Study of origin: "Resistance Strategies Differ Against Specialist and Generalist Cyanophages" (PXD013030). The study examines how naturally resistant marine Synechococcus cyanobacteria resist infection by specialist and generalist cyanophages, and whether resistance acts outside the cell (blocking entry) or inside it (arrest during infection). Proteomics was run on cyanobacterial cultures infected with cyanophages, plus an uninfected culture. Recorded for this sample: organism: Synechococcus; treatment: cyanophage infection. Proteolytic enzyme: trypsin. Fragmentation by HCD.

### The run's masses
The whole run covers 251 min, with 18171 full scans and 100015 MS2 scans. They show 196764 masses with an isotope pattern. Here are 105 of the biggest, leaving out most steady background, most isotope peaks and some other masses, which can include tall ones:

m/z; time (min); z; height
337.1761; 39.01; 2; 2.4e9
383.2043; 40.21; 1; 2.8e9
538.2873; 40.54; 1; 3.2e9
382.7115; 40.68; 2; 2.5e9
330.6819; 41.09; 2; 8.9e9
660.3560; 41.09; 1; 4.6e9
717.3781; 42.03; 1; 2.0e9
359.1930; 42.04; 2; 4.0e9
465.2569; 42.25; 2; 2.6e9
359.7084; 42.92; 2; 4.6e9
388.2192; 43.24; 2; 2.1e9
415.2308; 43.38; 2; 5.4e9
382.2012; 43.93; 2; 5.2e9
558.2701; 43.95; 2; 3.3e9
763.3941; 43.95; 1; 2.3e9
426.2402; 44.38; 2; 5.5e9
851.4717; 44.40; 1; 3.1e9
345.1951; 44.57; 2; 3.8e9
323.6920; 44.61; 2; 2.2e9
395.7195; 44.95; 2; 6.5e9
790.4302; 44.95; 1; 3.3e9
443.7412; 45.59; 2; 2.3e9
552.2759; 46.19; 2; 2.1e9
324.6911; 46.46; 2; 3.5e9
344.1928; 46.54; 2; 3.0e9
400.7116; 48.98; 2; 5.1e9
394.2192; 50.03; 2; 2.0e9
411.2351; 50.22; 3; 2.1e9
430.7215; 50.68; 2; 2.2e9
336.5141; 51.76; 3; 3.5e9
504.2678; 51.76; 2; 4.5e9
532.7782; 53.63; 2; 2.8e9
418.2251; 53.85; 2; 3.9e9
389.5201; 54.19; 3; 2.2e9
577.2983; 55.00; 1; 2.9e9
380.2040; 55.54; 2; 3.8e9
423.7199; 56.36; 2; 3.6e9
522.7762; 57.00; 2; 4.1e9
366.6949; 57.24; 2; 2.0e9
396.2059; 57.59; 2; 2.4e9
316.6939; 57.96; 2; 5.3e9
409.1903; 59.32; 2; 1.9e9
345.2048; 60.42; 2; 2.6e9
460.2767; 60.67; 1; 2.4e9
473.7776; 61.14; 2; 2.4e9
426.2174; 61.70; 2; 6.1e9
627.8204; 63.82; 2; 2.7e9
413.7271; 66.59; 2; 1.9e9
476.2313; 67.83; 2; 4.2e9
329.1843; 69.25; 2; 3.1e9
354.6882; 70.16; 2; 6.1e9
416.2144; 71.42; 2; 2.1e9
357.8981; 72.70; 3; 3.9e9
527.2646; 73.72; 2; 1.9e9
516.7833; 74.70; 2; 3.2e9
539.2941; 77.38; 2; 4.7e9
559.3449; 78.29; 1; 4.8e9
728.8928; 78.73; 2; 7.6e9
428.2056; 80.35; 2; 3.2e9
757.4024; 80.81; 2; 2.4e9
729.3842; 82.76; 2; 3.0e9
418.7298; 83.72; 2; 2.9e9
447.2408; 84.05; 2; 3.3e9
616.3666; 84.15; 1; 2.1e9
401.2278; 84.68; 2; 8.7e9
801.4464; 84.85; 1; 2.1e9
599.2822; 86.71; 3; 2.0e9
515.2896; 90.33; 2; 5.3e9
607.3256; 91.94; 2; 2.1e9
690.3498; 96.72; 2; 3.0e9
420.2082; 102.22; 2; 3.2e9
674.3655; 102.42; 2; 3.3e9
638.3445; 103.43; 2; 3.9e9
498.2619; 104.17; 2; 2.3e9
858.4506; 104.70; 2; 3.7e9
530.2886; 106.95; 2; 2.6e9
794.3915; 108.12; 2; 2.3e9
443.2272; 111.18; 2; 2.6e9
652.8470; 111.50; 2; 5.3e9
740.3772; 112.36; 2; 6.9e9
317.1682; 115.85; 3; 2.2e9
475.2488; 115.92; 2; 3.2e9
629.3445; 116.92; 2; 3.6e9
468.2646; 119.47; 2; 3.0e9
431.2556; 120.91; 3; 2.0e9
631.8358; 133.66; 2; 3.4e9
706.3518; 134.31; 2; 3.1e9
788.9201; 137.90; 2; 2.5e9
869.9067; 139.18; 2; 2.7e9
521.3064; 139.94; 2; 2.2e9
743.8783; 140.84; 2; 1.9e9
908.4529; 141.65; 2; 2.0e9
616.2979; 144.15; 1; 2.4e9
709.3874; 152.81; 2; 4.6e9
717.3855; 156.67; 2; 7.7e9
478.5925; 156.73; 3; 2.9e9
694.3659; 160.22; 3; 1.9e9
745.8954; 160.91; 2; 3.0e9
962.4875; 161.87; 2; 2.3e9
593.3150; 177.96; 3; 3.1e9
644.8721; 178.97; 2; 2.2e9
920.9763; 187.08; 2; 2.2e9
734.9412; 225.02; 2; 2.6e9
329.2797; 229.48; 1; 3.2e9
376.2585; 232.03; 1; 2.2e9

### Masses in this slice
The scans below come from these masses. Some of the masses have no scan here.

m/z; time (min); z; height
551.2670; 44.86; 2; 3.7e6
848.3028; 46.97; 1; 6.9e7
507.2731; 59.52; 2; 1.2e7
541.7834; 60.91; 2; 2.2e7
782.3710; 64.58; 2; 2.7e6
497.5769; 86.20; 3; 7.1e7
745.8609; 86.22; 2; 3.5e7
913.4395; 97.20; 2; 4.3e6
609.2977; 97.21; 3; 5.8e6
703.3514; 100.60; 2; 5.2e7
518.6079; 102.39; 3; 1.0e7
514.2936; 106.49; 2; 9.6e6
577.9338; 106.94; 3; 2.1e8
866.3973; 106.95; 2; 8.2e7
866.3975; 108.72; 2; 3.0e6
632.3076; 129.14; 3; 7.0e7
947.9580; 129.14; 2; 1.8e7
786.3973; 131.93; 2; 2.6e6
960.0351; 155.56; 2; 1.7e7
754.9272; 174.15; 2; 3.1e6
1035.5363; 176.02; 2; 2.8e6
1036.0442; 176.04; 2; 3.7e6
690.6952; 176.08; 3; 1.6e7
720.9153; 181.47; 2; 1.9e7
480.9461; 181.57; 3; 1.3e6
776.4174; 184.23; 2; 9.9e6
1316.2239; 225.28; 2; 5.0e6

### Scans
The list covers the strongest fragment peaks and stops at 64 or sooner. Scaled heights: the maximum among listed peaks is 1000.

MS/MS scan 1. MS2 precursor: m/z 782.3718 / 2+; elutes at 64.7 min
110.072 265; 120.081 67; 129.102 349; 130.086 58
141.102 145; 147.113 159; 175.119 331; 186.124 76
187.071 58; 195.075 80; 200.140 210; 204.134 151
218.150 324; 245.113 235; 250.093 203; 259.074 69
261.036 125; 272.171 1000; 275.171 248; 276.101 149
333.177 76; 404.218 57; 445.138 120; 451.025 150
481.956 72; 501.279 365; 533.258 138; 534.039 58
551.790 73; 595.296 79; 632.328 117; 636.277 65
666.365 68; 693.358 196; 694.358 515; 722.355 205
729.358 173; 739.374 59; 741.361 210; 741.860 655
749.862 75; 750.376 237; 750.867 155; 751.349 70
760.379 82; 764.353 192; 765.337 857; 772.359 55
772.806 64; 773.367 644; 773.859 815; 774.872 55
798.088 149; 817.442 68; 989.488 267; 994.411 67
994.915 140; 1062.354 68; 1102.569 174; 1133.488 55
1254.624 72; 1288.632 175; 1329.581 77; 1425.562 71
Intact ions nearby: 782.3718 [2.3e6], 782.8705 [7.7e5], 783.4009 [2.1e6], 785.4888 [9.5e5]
Peak assignments: y1 (147.113), y2 (218.150), y3 (333.177), y4 (404.218), y5 (533.258), y6 (632.328), y7 (817.442), y9 (989.488), y10 (1102.569), y10(2+) (551.790), y12 (1288.632), b2 (276.101), y1-H2O (129.102), y1-NH3 (130.086), y2-H2O (200.140), b2-NH3 (259.074), b4-NH3 (445.138), precursor-H2O(2+) (773.367), precursor-NH3(2+) (773.859)
Sequences that fit:
  QM(ox)GELGDK(cam)VEADAK	likely

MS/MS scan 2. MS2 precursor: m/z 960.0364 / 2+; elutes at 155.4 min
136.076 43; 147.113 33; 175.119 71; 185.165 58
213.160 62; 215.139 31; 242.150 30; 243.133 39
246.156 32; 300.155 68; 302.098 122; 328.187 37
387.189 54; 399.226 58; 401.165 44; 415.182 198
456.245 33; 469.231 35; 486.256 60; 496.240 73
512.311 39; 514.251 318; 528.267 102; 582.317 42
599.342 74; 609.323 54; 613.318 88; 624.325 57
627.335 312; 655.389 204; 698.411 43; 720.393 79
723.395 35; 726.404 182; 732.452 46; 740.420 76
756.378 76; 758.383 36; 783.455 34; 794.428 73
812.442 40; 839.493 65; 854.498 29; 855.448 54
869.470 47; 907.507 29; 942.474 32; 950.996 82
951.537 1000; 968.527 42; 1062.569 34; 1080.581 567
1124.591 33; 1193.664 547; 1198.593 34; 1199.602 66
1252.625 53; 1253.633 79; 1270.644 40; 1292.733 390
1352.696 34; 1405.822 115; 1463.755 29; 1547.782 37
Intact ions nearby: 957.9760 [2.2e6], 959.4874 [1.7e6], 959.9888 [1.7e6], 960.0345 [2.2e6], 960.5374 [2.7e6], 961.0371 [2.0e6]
Peak assignments: y1 (175.119), y2 (246.156), y6 (655.389), y7 (783.455), y9 (951.537), y10 (1080.581), y11 (1193.664), y12 (1292.733), y13 (1405.822), b2 (213.160), b3 (328.187), b5 (514.251), b6 (627.335), b7 (726.404), b8 (839.493), b9 (968.527), y10-H2O (1062.569), b5-H2O (496.240), b6-H2O (609.323), a2 (185.165), a5 (486.256), a6 (599.342), a7 (698.411), int EI-CO (215.139), int EI (243.133), int GEI (300.155), int DGE (302.098), int GEIV (399.226), int VDGE (401.165), int DGEI (415.182)
Sequences that fit:
  LVDGEIVIEPAQPQALAR	confident

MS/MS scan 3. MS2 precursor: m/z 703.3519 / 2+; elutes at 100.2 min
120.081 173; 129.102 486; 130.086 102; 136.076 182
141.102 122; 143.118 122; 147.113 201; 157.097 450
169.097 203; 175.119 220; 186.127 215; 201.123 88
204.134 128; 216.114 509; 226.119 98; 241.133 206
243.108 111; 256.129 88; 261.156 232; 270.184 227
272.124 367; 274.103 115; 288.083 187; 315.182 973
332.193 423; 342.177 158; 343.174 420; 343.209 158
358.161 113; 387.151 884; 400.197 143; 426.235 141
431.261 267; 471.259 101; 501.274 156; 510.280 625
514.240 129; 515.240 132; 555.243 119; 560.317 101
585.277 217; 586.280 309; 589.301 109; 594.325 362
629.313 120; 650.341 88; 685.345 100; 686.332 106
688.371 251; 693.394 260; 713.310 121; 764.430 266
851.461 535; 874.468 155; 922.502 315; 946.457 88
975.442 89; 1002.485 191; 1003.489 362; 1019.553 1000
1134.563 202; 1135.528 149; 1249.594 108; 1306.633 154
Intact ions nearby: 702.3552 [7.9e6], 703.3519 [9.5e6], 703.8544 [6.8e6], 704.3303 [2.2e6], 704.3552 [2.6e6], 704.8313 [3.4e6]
Peak assignments: y1 (147.113), y2 (261.156), y3 (332.193), y4 (431.261), y5 (594.325), y6 (693.394), y7 (764.430), y8 (851.461), y8(2+) (426.235), y9 (922.502), y10 (1019.553), y10(2+) (510.280), y13 (1306.633), b2 (157.097), b3 (272.124), b4 (387.151), b6 (555.243), b8 (713.310), b10 (975.442), y1-NH3 (130.086), y10-H2O(2+) (501.274), a2 (129.102), int PA-CO (141.102), int PA (169.097), int PAS (256.129), int GDD (288.083), int PASAVY (589.301), Imm-Y (136.076)
Sequences that fit:
  VGDDPASAVYVANK	confident

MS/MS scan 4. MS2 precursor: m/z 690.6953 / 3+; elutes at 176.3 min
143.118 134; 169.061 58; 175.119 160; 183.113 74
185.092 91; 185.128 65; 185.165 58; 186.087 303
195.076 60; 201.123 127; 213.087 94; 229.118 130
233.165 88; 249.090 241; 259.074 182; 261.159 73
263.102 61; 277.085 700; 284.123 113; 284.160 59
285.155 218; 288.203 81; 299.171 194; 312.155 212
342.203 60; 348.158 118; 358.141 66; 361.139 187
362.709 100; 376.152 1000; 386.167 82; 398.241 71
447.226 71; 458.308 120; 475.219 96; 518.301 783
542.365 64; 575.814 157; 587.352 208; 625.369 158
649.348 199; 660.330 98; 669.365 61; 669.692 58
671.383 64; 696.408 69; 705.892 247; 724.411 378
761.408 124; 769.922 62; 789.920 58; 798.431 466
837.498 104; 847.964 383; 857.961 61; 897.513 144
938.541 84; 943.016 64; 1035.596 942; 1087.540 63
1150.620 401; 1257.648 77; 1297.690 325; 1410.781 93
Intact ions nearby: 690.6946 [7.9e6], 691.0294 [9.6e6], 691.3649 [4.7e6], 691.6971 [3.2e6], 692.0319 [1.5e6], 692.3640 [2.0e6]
Peak assignments: y1 (175.119), y2 (288.203), y4 (458.308), y5 (587.352), y6 (724.411), y6(2+) (362.709), y7 (837.498), y8 (938.541), y9 (1035.596), y9(2+) (518.301), y10 (1150.620), y10(2+) (575.814), y11 (1297.690), y11(2+) (649.348), y12 (1410.781), y12(2+) (705.892), y13(2+) (769.922), y14(2+) (798.431), y15(2+) (847.964), b2 (277.085), b3 (376.152), b4 (475.219), y13-NH3(2+) (761.408), y14-NH3(2+) (789.920), b2-CH4SO (213.087), b2-H2O (259.074), b3-CH4SO (312.155), b3-H2O (358.141), a2 (249.090), a3 (348.158), a4 (447.226), precursor-CH4SO(3+) (669.365), int GQ (186.087), int EV-CO (201.123), int EV (229.118), int LF-CO (233.165), int LF (261.159), int FD (263.102), int VGQ (285.155), int GQL (299.171), int VGQL (398.241)
Sequences that fit:
  M(ox)EVVGQLFDPTLHEAVLR	confident

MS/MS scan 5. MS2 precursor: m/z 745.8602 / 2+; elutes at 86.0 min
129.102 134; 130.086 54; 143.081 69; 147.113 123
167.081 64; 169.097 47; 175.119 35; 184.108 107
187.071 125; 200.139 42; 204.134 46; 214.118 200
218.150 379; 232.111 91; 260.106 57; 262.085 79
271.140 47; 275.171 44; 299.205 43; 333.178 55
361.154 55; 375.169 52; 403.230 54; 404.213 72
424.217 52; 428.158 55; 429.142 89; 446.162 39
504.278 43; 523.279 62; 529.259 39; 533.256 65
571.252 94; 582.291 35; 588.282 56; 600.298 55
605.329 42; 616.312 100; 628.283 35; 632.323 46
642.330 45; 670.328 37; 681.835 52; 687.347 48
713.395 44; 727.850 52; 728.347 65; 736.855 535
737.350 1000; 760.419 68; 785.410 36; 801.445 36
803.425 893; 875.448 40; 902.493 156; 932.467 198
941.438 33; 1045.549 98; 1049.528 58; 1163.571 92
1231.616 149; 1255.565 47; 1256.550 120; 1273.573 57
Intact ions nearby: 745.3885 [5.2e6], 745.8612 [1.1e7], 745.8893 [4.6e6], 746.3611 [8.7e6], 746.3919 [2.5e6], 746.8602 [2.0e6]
Peak assignments: y1 (147.113), y2 (218.150), y3 (333.178), y4 (404.213), y5 (533.256), y6 (632.323), y7 (760.419), y8 (875.448), y9 (932.467), y10 (1045.549), y10(2+) (523.279), y12 (1231.616), y12(2+) (616.312), y13(2+) (681.835), b2 (260.106), b12 (1273.573), y1-H2O (129.102), y1-NH3 (130.086), y2-H2O (200.139), b4-H2O (428.158), b4-NH3 (429.142), b9-NH3 (941.438), b12-H2O (1255.565), b12-NH3 (1256.550), b12-H2O(2+) (628.283), a2 (232.111), precursor-H2O(2+) (736.855), precursor-NH3(2+) (737.350), int GE (187.071)
Sequences that fit:
  QMGELGDKVEADAK	confident

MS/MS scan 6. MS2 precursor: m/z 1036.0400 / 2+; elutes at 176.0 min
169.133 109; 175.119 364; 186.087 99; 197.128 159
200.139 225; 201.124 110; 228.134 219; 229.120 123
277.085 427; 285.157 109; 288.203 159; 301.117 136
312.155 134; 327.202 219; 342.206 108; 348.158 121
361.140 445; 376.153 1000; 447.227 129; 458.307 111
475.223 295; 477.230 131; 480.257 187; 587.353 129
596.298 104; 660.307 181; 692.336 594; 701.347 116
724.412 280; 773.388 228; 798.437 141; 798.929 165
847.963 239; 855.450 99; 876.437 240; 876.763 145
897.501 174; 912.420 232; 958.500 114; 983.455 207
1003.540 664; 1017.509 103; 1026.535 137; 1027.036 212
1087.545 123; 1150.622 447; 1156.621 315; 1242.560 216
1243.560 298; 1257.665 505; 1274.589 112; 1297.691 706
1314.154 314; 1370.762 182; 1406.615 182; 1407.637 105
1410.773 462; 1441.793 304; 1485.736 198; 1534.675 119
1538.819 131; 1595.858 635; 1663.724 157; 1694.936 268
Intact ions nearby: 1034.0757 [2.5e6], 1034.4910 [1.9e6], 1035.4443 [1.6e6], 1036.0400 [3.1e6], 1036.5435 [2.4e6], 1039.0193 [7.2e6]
Peak assignments: y1 (175.119), y2 (288.203), y4 (458.307), y5 (587.353), y6 (724.412), y10 (1150.622), y11 (1297.691), y12 (1410.773), y14 (1595.858), y14(2+) (798.437), y15 (1694.936), y15(2+) (847.963), y16(2+) (897.501), b2 (277.085), b3 (376.153), b4 (475.223), b6 (660.307), b7 (773.388), b3-CH4SO (312.155), a3 (348.158), a4 (447.227), precursor-CH4SO(2+) (1003.540), precursor-H2O(2+) (1026.535), int GQ (186.087), int EV-CO (201.124), int EV (229.120), int VGQ (285.157), precursor-H2O(2+) isotope (1027.036)
Sequences that fit:
  M(ox)EVVGQLFDPTLHEAVLR at M+1	confident

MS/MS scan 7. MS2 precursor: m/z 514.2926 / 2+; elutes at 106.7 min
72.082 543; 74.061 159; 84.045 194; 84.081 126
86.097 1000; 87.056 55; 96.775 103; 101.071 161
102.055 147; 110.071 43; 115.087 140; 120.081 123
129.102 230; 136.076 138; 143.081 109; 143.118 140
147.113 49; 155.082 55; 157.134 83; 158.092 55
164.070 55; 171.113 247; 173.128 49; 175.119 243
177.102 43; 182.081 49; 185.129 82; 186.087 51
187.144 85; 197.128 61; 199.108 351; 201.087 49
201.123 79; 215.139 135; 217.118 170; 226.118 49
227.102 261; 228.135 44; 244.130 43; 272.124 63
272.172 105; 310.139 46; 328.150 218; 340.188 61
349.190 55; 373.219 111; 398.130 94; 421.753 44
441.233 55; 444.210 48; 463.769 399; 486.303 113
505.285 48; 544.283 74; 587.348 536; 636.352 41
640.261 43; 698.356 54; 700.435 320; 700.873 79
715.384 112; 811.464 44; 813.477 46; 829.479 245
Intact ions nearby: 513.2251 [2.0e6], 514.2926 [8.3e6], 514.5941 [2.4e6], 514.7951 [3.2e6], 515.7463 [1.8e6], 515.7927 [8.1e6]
Peak assignments: y1 (175.119), y2 (272.172), y3 (373.219), y4 (486.303), y5 (587.348), y6 (700.435), y7 (829.479), y8(2+) (463.769), b2 (199.108), b3 (328.150), b4 (441.233), y1-NH3 (158.092), y7-H2O (811.464), b3-H2O (310.139), a1 (74.061), a2 (171.113), precursor-H2O(2+) (505.285), int IT-CO (187.144), int IT-H2O (197.128), int IT (215.139), int PE (227.102), int PEI (340.188), Imm-E-H2O (84.045), Imm-L/I (86.097), Imm-E (102.055)
Sequences that fit:
  TPEITLTPR	confident

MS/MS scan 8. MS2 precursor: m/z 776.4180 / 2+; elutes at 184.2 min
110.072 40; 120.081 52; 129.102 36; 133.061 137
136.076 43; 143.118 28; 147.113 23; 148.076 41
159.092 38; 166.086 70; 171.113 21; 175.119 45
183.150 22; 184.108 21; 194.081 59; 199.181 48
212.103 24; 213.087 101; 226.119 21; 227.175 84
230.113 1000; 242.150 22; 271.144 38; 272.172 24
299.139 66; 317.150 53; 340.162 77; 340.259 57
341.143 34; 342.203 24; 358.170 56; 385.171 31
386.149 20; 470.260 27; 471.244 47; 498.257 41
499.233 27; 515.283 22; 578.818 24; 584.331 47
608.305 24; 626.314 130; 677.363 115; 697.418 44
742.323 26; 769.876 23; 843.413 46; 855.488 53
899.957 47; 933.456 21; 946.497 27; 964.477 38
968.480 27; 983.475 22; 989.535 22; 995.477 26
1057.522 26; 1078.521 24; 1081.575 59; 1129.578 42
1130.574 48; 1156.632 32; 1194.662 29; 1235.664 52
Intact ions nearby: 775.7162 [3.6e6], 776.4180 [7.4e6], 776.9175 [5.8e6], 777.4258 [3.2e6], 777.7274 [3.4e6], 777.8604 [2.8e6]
Peak assignments: y1 (133.061), y2 (230.113), y3 (358.170), b2 (227.175), b3 (340.259), b6 (697.418), b10 (1081.575), b11 (1194.662), y2-H2O (212.103), y2-NH3 (213.087), y3-H2O (340.162), y3-NH3 (341.143), a2 (199.181), int GI-CO (143.118), int GI (171.113), int QP (226.119), int IQ (242.150), int LLD (342.203), int PTEG (385.171), int LLDE (471.244), int PTEGI (498.257), int PTEGIQ (626.314)
Sequences that fit:
  LLLLDEPTEGIQPN	confident

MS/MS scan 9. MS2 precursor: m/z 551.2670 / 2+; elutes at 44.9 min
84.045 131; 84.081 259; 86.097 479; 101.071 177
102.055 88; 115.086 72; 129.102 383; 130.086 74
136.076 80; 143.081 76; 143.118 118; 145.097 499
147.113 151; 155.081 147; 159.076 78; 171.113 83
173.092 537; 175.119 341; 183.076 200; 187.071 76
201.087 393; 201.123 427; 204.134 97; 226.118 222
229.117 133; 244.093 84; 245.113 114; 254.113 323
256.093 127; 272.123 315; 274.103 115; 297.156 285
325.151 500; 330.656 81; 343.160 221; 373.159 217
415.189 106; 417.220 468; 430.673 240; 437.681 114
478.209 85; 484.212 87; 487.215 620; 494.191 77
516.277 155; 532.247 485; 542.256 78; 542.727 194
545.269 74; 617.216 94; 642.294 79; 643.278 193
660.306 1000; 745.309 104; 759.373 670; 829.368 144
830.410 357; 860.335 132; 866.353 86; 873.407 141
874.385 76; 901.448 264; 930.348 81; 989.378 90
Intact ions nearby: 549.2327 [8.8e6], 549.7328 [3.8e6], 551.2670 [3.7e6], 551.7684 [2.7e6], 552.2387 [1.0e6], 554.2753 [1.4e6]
Peak assignments: y1 (175.119), y4 (417.220), y5 (532.247), y6 (660.306), y6(2+) (330.656), y7 (759.373), y8 (830.410), y9 (901.448), b2 (201.087), b3 (272.123), b4 (343.160), y6-H2O (642.294), y6-NH3 (643.278), b2-H2O (183.076), b3-H2O (254.113), b4-H2O (325.151), a1 (102.055), a2 (173.092), precursor-H2O(2+) (542.256), int AA-CO (115.086), int AA (143.081), int AV-CO (143.118), int AV (171.113), int QD (244.093), Imm-E-H2O (84.045), Imm-Q (101.071)
Sequences that fit:
  EAAAVQDGANR	confident

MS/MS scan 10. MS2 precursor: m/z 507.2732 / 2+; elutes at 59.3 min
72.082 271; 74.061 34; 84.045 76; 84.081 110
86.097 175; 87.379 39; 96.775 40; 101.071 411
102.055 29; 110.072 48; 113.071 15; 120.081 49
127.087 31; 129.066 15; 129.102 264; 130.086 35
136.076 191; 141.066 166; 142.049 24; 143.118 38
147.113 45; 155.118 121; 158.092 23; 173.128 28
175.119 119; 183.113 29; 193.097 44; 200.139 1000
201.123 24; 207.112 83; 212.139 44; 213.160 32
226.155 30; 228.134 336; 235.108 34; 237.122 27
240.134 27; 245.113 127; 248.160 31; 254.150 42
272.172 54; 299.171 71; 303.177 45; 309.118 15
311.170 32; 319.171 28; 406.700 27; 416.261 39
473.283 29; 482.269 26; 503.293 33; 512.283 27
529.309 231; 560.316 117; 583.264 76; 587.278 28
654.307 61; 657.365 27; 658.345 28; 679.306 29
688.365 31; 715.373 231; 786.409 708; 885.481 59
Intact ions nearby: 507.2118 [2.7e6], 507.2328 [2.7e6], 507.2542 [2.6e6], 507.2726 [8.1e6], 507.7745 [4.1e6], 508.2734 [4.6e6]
Peak assignments: y1 (175.119), y3 (319.171), y5 (529.309), y6 (658.345), y7 (715.373), y8 (786.409), y9 (885.481), b1 (129.066), b2 (228.134), b3 (299.171), y1-NH3 (158.092), y5-NH3 (512.283), a1 (101.071), a2 (200.139), Imm-V (72.082), Imm-E-H2O (84.045), Imm-L/I (86.097), Imm-E (102.055)
Sequences that fit:
  (cam)-AVAGEPIGSR	probable

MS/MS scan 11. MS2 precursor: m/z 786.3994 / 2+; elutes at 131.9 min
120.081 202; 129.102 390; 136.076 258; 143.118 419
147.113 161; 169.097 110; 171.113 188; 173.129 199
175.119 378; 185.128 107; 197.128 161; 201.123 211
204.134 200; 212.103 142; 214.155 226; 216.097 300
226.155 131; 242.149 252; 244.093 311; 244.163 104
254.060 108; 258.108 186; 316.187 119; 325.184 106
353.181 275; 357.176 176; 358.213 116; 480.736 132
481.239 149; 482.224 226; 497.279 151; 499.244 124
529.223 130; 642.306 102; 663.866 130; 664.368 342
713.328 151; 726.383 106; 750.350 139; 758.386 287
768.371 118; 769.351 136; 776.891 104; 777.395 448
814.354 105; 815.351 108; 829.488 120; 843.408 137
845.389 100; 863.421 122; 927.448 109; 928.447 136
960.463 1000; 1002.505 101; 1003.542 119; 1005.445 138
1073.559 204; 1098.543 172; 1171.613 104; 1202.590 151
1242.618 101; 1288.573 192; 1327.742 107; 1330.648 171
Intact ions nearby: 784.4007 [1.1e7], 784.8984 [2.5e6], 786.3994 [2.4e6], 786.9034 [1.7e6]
Peak assignments: y1 (175.119), y7 (863.421), y8 (960.463), y8(2+) (480.736), y9 (1073.559), y10 (1202.590), y11 (1330.648), b2 (242.149), b4 (499.244), y7-H2O (845.389), b3-NH3 (353.181), b4-H2O (481.239), b4-NH3 (482.224), a2 (214.155), precursor-H2O(2+) (777.395)
Sequences that fit:
  QLQELPEEELTSR	confident

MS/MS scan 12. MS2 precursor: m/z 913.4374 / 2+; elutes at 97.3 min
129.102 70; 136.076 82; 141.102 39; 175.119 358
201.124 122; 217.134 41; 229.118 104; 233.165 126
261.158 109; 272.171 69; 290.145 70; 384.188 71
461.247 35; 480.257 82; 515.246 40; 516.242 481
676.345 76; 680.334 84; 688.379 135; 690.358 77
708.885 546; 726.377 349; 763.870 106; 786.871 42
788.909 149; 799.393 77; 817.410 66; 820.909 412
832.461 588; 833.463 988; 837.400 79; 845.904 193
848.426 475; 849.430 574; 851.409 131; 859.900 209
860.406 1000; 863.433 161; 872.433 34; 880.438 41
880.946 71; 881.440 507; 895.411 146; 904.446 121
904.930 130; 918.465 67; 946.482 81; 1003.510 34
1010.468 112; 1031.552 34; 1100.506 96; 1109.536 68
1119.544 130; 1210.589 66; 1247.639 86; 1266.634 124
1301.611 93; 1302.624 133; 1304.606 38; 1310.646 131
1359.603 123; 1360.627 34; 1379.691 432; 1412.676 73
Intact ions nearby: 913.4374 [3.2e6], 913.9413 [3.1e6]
Peak assignments: y1 (175.119), y2 (290.145), y4 (516.242), y6 (726.377), y7 (863.433), y8 (1010.468), y9 (1109.536), y10 (1210.589), y12 (1412.676), y13(2+) (763.870), y14(2+) (799.393), b2 (229.118), b5 (515.246), b10 (1100.506), b12 (1310.646), y11-CH4SO (1247.639), a2 (201.124), precursor-CH4SO(2+) (881.440), precursor-H2O(2+) (904.446), precursor-NH3(2+) (904.930)
Sequences that fit:
  DIANTTTVM(ox)HPIPEDR	confident

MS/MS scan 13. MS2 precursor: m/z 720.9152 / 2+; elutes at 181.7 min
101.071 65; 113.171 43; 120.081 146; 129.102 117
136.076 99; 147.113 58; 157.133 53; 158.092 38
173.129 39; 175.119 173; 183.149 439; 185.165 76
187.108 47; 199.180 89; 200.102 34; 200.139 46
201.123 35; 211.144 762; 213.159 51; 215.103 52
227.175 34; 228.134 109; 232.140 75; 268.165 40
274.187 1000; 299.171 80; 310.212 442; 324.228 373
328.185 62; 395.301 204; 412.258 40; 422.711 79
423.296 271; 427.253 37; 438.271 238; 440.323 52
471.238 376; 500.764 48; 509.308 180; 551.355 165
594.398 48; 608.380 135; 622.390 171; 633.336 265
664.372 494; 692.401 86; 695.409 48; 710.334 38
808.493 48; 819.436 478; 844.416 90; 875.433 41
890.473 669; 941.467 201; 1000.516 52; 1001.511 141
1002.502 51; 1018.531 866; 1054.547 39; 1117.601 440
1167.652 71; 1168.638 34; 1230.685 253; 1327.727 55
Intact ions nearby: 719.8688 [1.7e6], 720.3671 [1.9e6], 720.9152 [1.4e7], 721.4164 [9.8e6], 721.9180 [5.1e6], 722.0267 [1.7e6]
Peak assignments: y1 (175.119), y2 (274.187), y5 (633.336), y7 (819.436), y8 (890.473), y9 (1018.531), y10 (1117.601), y11 (1230.685), y12 (1327.727), y12(2+) (664.372), b2 (211.144), b3 (324.228), b4 (423.296), b5 (551.355), b6 (622.390), b8 (808.493), y1-NH3 (158.092), y9-H2O (1000.516), y9-NH3 (1001.511), y9-H2O(2+) (500.764), a2 (183.149), a4 (395.301), a6 (594.398), int LV-CO (185.165), int VS (187.108), int QA (200.102), int VQ-CO (200.139), int LV (213.159), int DV (215.103), int VQ (228.134), int VQA (299.171), int PLV (310.212), int LVQA (412.258), int PLVQ (438.271), int PLVQA (509.308), int PLVQAV (608.380), Imm-Q (101.071), Imm-F (120.081)
Sequences that fit:
  IPLVQAVSPFDVR	confident

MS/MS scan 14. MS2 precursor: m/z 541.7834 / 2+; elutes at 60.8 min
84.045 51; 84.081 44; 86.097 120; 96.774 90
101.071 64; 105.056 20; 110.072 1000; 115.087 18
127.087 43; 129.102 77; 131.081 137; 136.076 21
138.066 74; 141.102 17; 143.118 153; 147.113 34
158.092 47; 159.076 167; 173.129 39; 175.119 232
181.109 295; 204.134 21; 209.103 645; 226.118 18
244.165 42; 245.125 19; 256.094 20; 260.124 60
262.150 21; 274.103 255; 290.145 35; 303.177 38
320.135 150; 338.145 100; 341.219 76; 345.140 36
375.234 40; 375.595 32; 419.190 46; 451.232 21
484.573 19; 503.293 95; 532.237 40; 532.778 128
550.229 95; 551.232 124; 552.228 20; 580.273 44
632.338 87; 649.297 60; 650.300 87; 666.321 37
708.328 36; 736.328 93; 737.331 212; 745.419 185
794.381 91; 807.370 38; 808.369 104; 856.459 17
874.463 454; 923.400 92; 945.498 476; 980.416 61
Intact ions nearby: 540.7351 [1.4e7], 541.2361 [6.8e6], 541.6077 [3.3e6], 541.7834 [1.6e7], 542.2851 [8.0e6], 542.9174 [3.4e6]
Peak assignments: y1 (175.119), y2 (262.150), y3 (375.234), y4 (503.293), y5 (632.338), y6 (745.419), y7 (874.463), y8 (945.498), b2 (209.103), b3 (338.145), b4 (451.232), b4(2+) (226.118), b5 (580.273), b6 (708.328), y1-NH3 (158.092), y2-NH3 (245.125), y7-H2O (856.459), b3-H2O (320.135), a2 (181.109), precursor-H2O(2+) (532.778), Imm-E-H2O (84.045), Imm-L/I (86.097), Imm-Q (101.071), Imm-H (110.072)
Sequences that fit:
  HAELEQISR	confident

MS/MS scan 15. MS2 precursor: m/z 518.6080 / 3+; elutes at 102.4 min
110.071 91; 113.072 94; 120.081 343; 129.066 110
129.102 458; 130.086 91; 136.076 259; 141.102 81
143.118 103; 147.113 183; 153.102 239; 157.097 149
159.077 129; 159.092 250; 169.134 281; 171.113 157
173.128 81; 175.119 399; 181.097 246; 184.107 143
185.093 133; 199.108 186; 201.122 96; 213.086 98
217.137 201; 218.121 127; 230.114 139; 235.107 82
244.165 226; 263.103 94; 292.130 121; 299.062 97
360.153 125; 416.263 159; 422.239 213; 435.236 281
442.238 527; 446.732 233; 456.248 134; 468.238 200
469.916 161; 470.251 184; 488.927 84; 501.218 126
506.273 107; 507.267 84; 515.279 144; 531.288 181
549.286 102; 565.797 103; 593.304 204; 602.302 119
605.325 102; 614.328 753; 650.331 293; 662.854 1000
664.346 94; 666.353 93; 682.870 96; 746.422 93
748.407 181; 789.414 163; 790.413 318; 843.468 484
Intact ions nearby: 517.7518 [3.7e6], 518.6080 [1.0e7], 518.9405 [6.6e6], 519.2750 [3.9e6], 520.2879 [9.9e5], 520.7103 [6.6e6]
Peak assignments: y1 (175.119), y3 (416.263), y4 (531.288), y6 (746.422), y7 (843.468), y7(2+) (422.239), y8(2+) (515.279), y9(2+) (565.797), y10(2+) (614.328), y11(2+) (662.854), y11(3+) (442.238), b2 (129.066), b3 (230.114), y8-H2O(2+) (506.273), y10-H2O(2+) (605.325), Imm-W (159.092)
Sequences that fit:
  AGTPPTWPSKDQLR	confident

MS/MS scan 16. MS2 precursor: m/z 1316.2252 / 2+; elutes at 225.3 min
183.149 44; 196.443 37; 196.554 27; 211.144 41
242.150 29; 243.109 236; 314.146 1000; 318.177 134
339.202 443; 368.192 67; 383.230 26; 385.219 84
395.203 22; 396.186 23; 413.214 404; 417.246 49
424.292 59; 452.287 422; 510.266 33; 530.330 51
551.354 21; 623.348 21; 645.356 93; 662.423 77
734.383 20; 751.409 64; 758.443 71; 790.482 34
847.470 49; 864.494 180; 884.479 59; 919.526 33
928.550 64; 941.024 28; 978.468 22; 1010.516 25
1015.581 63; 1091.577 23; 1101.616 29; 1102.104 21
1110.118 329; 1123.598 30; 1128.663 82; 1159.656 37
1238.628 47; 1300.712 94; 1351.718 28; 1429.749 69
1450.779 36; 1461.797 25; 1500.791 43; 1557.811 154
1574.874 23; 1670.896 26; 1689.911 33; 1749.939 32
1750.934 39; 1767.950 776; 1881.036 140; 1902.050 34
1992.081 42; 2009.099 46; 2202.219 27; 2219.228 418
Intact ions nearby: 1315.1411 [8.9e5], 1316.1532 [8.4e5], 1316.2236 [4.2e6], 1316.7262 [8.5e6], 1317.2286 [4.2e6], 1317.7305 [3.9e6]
Peak assignments: y3 (318.177), y4 (417.246), y5 (530.330), y6 (645.356), y7 (758.443), y9 (928.550), y10 (1015.581), y11 (1128.663), y13 (1300.712), y14 (1429.749), y15 (1500.791), y16 (1557.811), y17 (1670.896), y18 (1767.950), y18(2+) (884.479), y19 (1881.036), y19(2+) (941.024), y20 (2009.099), y22 (2219.228), y22(2+) (1110.118), y23(2+) (1159.656), b2 (243.109), b3 (314.146), b4 (413.214), b5 (510.266), b6 (623.348), b7 (751.409), b8 (864.494), y18-H2O (1749.939), y18-NH3 (1750.934), y20-NH3 (1992.081), y22-NH3 (2202.219), b4-H2O (395.203), b4-NH3 (396.186), b7-NH3 (734.383), b8-NH3 (847.470), a4 (385.219), int PI-CO (183.149), int PI (211.144), int IQ (242.150), int PIQ (339.202), int PIQL (452.287), int PIQLPI (662.423)
Sequences that fit:
  (cam)-ANAVPIQLPIGAEGDLSGIIDLVGNK	likely

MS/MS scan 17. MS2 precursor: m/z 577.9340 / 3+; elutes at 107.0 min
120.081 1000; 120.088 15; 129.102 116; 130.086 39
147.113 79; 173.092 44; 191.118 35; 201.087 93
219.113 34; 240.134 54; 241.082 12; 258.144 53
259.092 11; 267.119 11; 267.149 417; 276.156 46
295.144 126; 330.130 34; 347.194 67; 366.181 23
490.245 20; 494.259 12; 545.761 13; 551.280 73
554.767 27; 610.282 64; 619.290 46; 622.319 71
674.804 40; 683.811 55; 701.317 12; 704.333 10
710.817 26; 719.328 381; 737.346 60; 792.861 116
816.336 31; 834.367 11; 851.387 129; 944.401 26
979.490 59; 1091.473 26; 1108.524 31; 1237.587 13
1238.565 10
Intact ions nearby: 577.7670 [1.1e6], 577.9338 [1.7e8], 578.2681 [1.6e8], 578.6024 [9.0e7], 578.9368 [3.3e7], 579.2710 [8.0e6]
Peak assignments: y1 (147.113), y2 (276.156), y3 (347.194), y4 (494.259), y5 (551.280), y6 (622.319), y7 (737.346), y8 (851.387), y9 (979.490), y9(2+) (490.245), y10 (1108.524), y10(2+) (554.767), y11(2+) (619.290), y12(2+) (683.811), y13(2+) (719.328), y14(2+) (792.861), b2 (295.144), b3 (366.181), y1-H2O (129.102), y1-NH3 (130.086), y2-H2O (258.144), y8-NH3 (834.367), y10-H2O(2+) (545.761), y11-H2O(2+) (610.282), y12-H2O(2+) (674.804), y13-NH3(2+) (710.817), a2 (267.149), int AE-CO (173.092), int FA-CO (191.118), int AE (201.087), int FA (219.113), int EE-H2O (241.082), int EE (259.092), int AEE (330.130), Imm-F (120.081)
Sequences that fit:
  FFAEEEKNDAGFAEK	confident

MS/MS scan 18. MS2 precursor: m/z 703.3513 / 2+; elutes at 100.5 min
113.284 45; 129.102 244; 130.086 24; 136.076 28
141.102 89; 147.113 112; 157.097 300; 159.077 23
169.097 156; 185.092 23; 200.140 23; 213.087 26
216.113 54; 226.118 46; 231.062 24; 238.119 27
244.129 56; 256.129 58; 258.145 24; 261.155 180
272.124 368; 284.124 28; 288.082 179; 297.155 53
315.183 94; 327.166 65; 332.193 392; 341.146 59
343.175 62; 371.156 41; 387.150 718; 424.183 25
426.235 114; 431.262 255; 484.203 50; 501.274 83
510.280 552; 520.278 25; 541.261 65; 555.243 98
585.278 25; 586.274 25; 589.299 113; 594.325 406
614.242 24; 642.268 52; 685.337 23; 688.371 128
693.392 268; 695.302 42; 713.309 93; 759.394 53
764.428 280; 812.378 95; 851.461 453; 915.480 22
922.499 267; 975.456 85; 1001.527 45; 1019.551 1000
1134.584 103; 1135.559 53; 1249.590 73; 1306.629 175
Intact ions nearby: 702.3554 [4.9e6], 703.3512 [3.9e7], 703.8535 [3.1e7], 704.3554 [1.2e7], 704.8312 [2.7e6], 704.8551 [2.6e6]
The same precursor as scan 3 and at about the same time. The peaks in common include scan 3's y6, y7, y8, y8(2+), y9, y10, y10(2+) and y13.
Peak assignments: y1 (147.113), y2 (261.155), y3 (332.193), y4 (431.262), y5 (594.325), y6 (693.392), y7 (764.428), y8 (851.461), y8(2+) (426.235), y9 (922.499), y10 (1019.551), y10(2+) (510.280), y11 (1134.584), y13 (1306.629), b2 (157.097), b3 (272.124), b4 (387.150), b5 (484.203), b6 (555.243), b7 (642.268), b8 (713.309), b9 (812.378), y1-NH3 (130.086), y10-H2O(2+) (501.274), b8-H2O (695.302), a2 (129.102), a3 (244.129), int PA-CO (141.102), int AS (159.077), int PA (169.097), int DP-CO (185.092), int DP (213.087), int DD (231.062), int PAS-H2O (238.119), int PAS (256.129), int SAV (258.145), int DPA (284.124), int GDD (288.082), int PASA (327.166), int DPAS (371.156), int PASAVY (589.299), Imm-Y (136.076)
Sequences that fit:
  VGDDPASAVYVANK	confident

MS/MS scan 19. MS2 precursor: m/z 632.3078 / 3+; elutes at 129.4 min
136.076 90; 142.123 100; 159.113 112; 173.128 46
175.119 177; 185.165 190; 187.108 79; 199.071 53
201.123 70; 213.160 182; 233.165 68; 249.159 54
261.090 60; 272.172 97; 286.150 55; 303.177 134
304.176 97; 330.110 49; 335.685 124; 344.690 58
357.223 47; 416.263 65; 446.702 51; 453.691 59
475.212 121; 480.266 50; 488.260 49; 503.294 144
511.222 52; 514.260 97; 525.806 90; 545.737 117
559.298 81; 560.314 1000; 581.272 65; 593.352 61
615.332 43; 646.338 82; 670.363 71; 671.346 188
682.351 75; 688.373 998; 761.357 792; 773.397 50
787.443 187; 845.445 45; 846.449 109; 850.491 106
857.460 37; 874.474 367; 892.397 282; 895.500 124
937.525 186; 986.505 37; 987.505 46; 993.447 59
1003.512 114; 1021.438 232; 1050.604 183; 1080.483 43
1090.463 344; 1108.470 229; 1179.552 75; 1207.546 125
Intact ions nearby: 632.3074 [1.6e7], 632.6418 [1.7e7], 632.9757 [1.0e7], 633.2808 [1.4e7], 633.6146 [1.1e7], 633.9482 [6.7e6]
Peak assignments: y1 (175.119), y2 (303.177), y3 (416.263), y4 (503.294), y5 (560.314), y6 (688.373), y6(2+) (344.690), y7 (787.443), y8 (874.474), y9 (1003.512), b2 (304.176), b4 (488.260), b5 (559.298), b7 (761.357), b8 (892.397), b8(2+) (446.702), b9 (1021.438), b9(2+) (511.222), b10 (1108.470), b11 (1207.546), y2-NH3 (286.150), y6-H2O (670.363), y6-NH3 (671.346), y6-H2O(2+) (335.685), b10-H2O (1090.463), b10-H2O(2+) (545.737), a9 (993.447), a10 (1080.483), a11 (1179.552), int SV-CO (159.113), int SI-CO (173.128), int SV (187.108), int SI (201.123), int ME (261.090)
Sequences that fit:
  RFPSASDMESVQGSIQR	confident

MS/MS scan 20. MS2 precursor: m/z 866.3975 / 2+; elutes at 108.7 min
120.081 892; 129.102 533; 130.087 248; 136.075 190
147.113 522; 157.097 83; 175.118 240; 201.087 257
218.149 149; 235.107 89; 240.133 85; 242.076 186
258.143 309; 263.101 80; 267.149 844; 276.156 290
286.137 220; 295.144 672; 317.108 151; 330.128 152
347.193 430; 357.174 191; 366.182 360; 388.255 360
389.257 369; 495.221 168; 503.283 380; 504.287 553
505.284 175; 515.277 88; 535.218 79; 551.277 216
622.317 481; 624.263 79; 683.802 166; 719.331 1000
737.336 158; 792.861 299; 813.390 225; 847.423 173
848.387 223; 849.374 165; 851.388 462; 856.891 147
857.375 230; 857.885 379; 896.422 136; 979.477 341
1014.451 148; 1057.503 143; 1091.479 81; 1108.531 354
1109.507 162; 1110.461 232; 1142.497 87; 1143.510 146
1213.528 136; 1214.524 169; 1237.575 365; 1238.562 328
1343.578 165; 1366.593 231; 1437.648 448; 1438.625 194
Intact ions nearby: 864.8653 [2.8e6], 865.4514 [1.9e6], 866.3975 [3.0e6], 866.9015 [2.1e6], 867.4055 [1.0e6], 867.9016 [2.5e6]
The same neutral mass as scan 17, in a different charge state, but 2 min later. The peaks in common include that scan's y6, y7, y8, y9, y10, y12(2+), y13(2+) and y14(2+).
Peak assignments: y1 (147.113), y2 (276.156), y3 (347.193), y5 (551.277), y6 (622.317), y7 (737.336), y8 (851.388), y9 (979.477), y10 (1108.531), y11 (1237.575), y12 (1366.593), y12(2+) (683.802), y13 (1437.648), y13(2+) (719.331), y14(2+) (792.861), b2 (295.144), b3 (366.182), b4 (495.221), b5 (624.263), b9 (1110.461), y1-H2O (129.102), y1-NH3 (130.087), y2-H2O (258.143), y10-NH3 (1091.479), b13-H2O (1438.625), a2 (267.149), precursor-H2O(2+) (857.375), precursor-NH3(2+) (857.885), int AE (201.087), int AEE (330.128), Imm-F (120.081)
Sequences that fit:
  FFAEEEKNDAGFAEK	confident

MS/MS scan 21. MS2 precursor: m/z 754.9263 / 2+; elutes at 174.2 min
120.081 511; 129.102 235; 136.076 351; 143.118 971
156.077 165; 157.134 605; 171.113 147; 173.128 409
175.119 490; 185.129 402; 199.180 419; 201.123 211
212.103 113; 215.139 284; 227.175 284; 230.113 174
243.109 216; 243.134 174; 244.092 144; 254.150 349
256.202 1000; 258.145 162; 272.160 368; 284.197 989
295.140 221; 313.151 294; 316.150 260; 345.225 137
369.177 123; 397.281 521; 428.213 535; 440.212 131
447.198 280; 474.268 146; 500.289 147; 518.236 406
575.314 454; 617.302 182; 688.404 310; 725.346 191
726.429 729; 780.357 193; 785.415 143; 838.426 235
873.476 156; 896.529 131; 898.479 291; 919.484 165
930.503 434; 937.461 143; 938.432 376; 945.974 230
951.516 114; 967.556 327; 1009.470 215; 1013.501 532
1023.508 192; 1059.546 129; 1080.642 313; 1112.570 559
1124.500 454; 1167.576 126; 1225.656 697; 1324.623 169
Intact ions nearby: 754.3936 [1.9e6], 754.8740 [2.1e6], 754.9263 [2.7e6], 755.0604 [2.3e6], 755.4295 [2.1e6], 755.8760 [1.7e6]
Peak assignments: y1 (175.119), y7 (726.429), y9 (898.479), y10 (1013.501), y11 (1112.570), y12 (1225.656), b1 (171.113), b2 (284.197), b3 (397.281), a1 (143.118), a2 (256.202)
Sequences that fit:
  (cam)-ILLVDGDPLGAVNR	probable

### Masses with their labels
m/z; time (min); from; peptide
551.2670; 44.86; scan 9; EAAAVQDGANR
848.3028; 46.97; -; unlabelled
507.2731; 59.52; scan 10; (cam)-AVAGEPIGSR
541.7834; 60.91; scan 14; HAELEQISR
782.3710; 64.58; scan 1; QM(ox)GELGDK(cam)VEADAK (uncertain)
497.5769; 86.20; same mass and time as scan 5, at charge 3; QMGELGDKVEADAK
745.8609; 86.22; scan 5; QMGELGDKVEADAK
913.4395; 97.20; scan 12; DIANTTTVM(ox)HPIPEDR
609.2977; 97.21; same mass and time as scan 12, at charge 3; DIANTTTVM(ox)HPIPEDR
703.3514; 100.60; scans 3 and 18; VGDDPASAVYVANK
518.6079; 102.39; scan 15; AGTPPTWPSKDQLR
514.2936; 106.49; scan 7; TPEITLTPR
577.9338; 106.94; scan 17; FFAEEEKNDAGFAEK
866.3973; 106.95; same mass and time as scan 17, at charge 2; FFAEEEKNDAGFAEK
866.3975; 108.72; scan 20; FFAEEEKNDAGFAEK
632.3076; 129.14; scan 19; RFPSASDMESVQGSIQR
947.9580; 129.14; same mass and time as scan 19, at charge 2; RFPSASDMESVQGSIQR
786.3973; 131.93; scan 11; QLQELPEEELTSR
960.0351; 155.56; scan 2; LVDGEIVIEPAQPQALAR
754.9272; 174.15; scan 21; (cam)-ILLVDGDPLGAVNR
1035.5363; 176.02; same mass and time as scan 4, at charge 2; M(ox)EVVGQLFDPTLHEAVLR
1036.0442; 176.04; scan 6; M(ox)EVVGQLFDPTLHEAVLR at M+1
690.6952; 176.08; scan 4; M(ox)EVVGQLFDPTLHEAVLR
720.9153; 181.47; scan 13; IPLVQAVSPFDVR
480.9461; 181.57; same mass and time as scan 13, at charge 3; IPLVQAVSPFDVR
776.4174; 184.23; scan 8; LLLLDEPTEGIQPN
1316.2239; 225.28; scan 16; (cam)-ANAVPIQLPIGAEGDLSGIIDLVGNK (uncertain)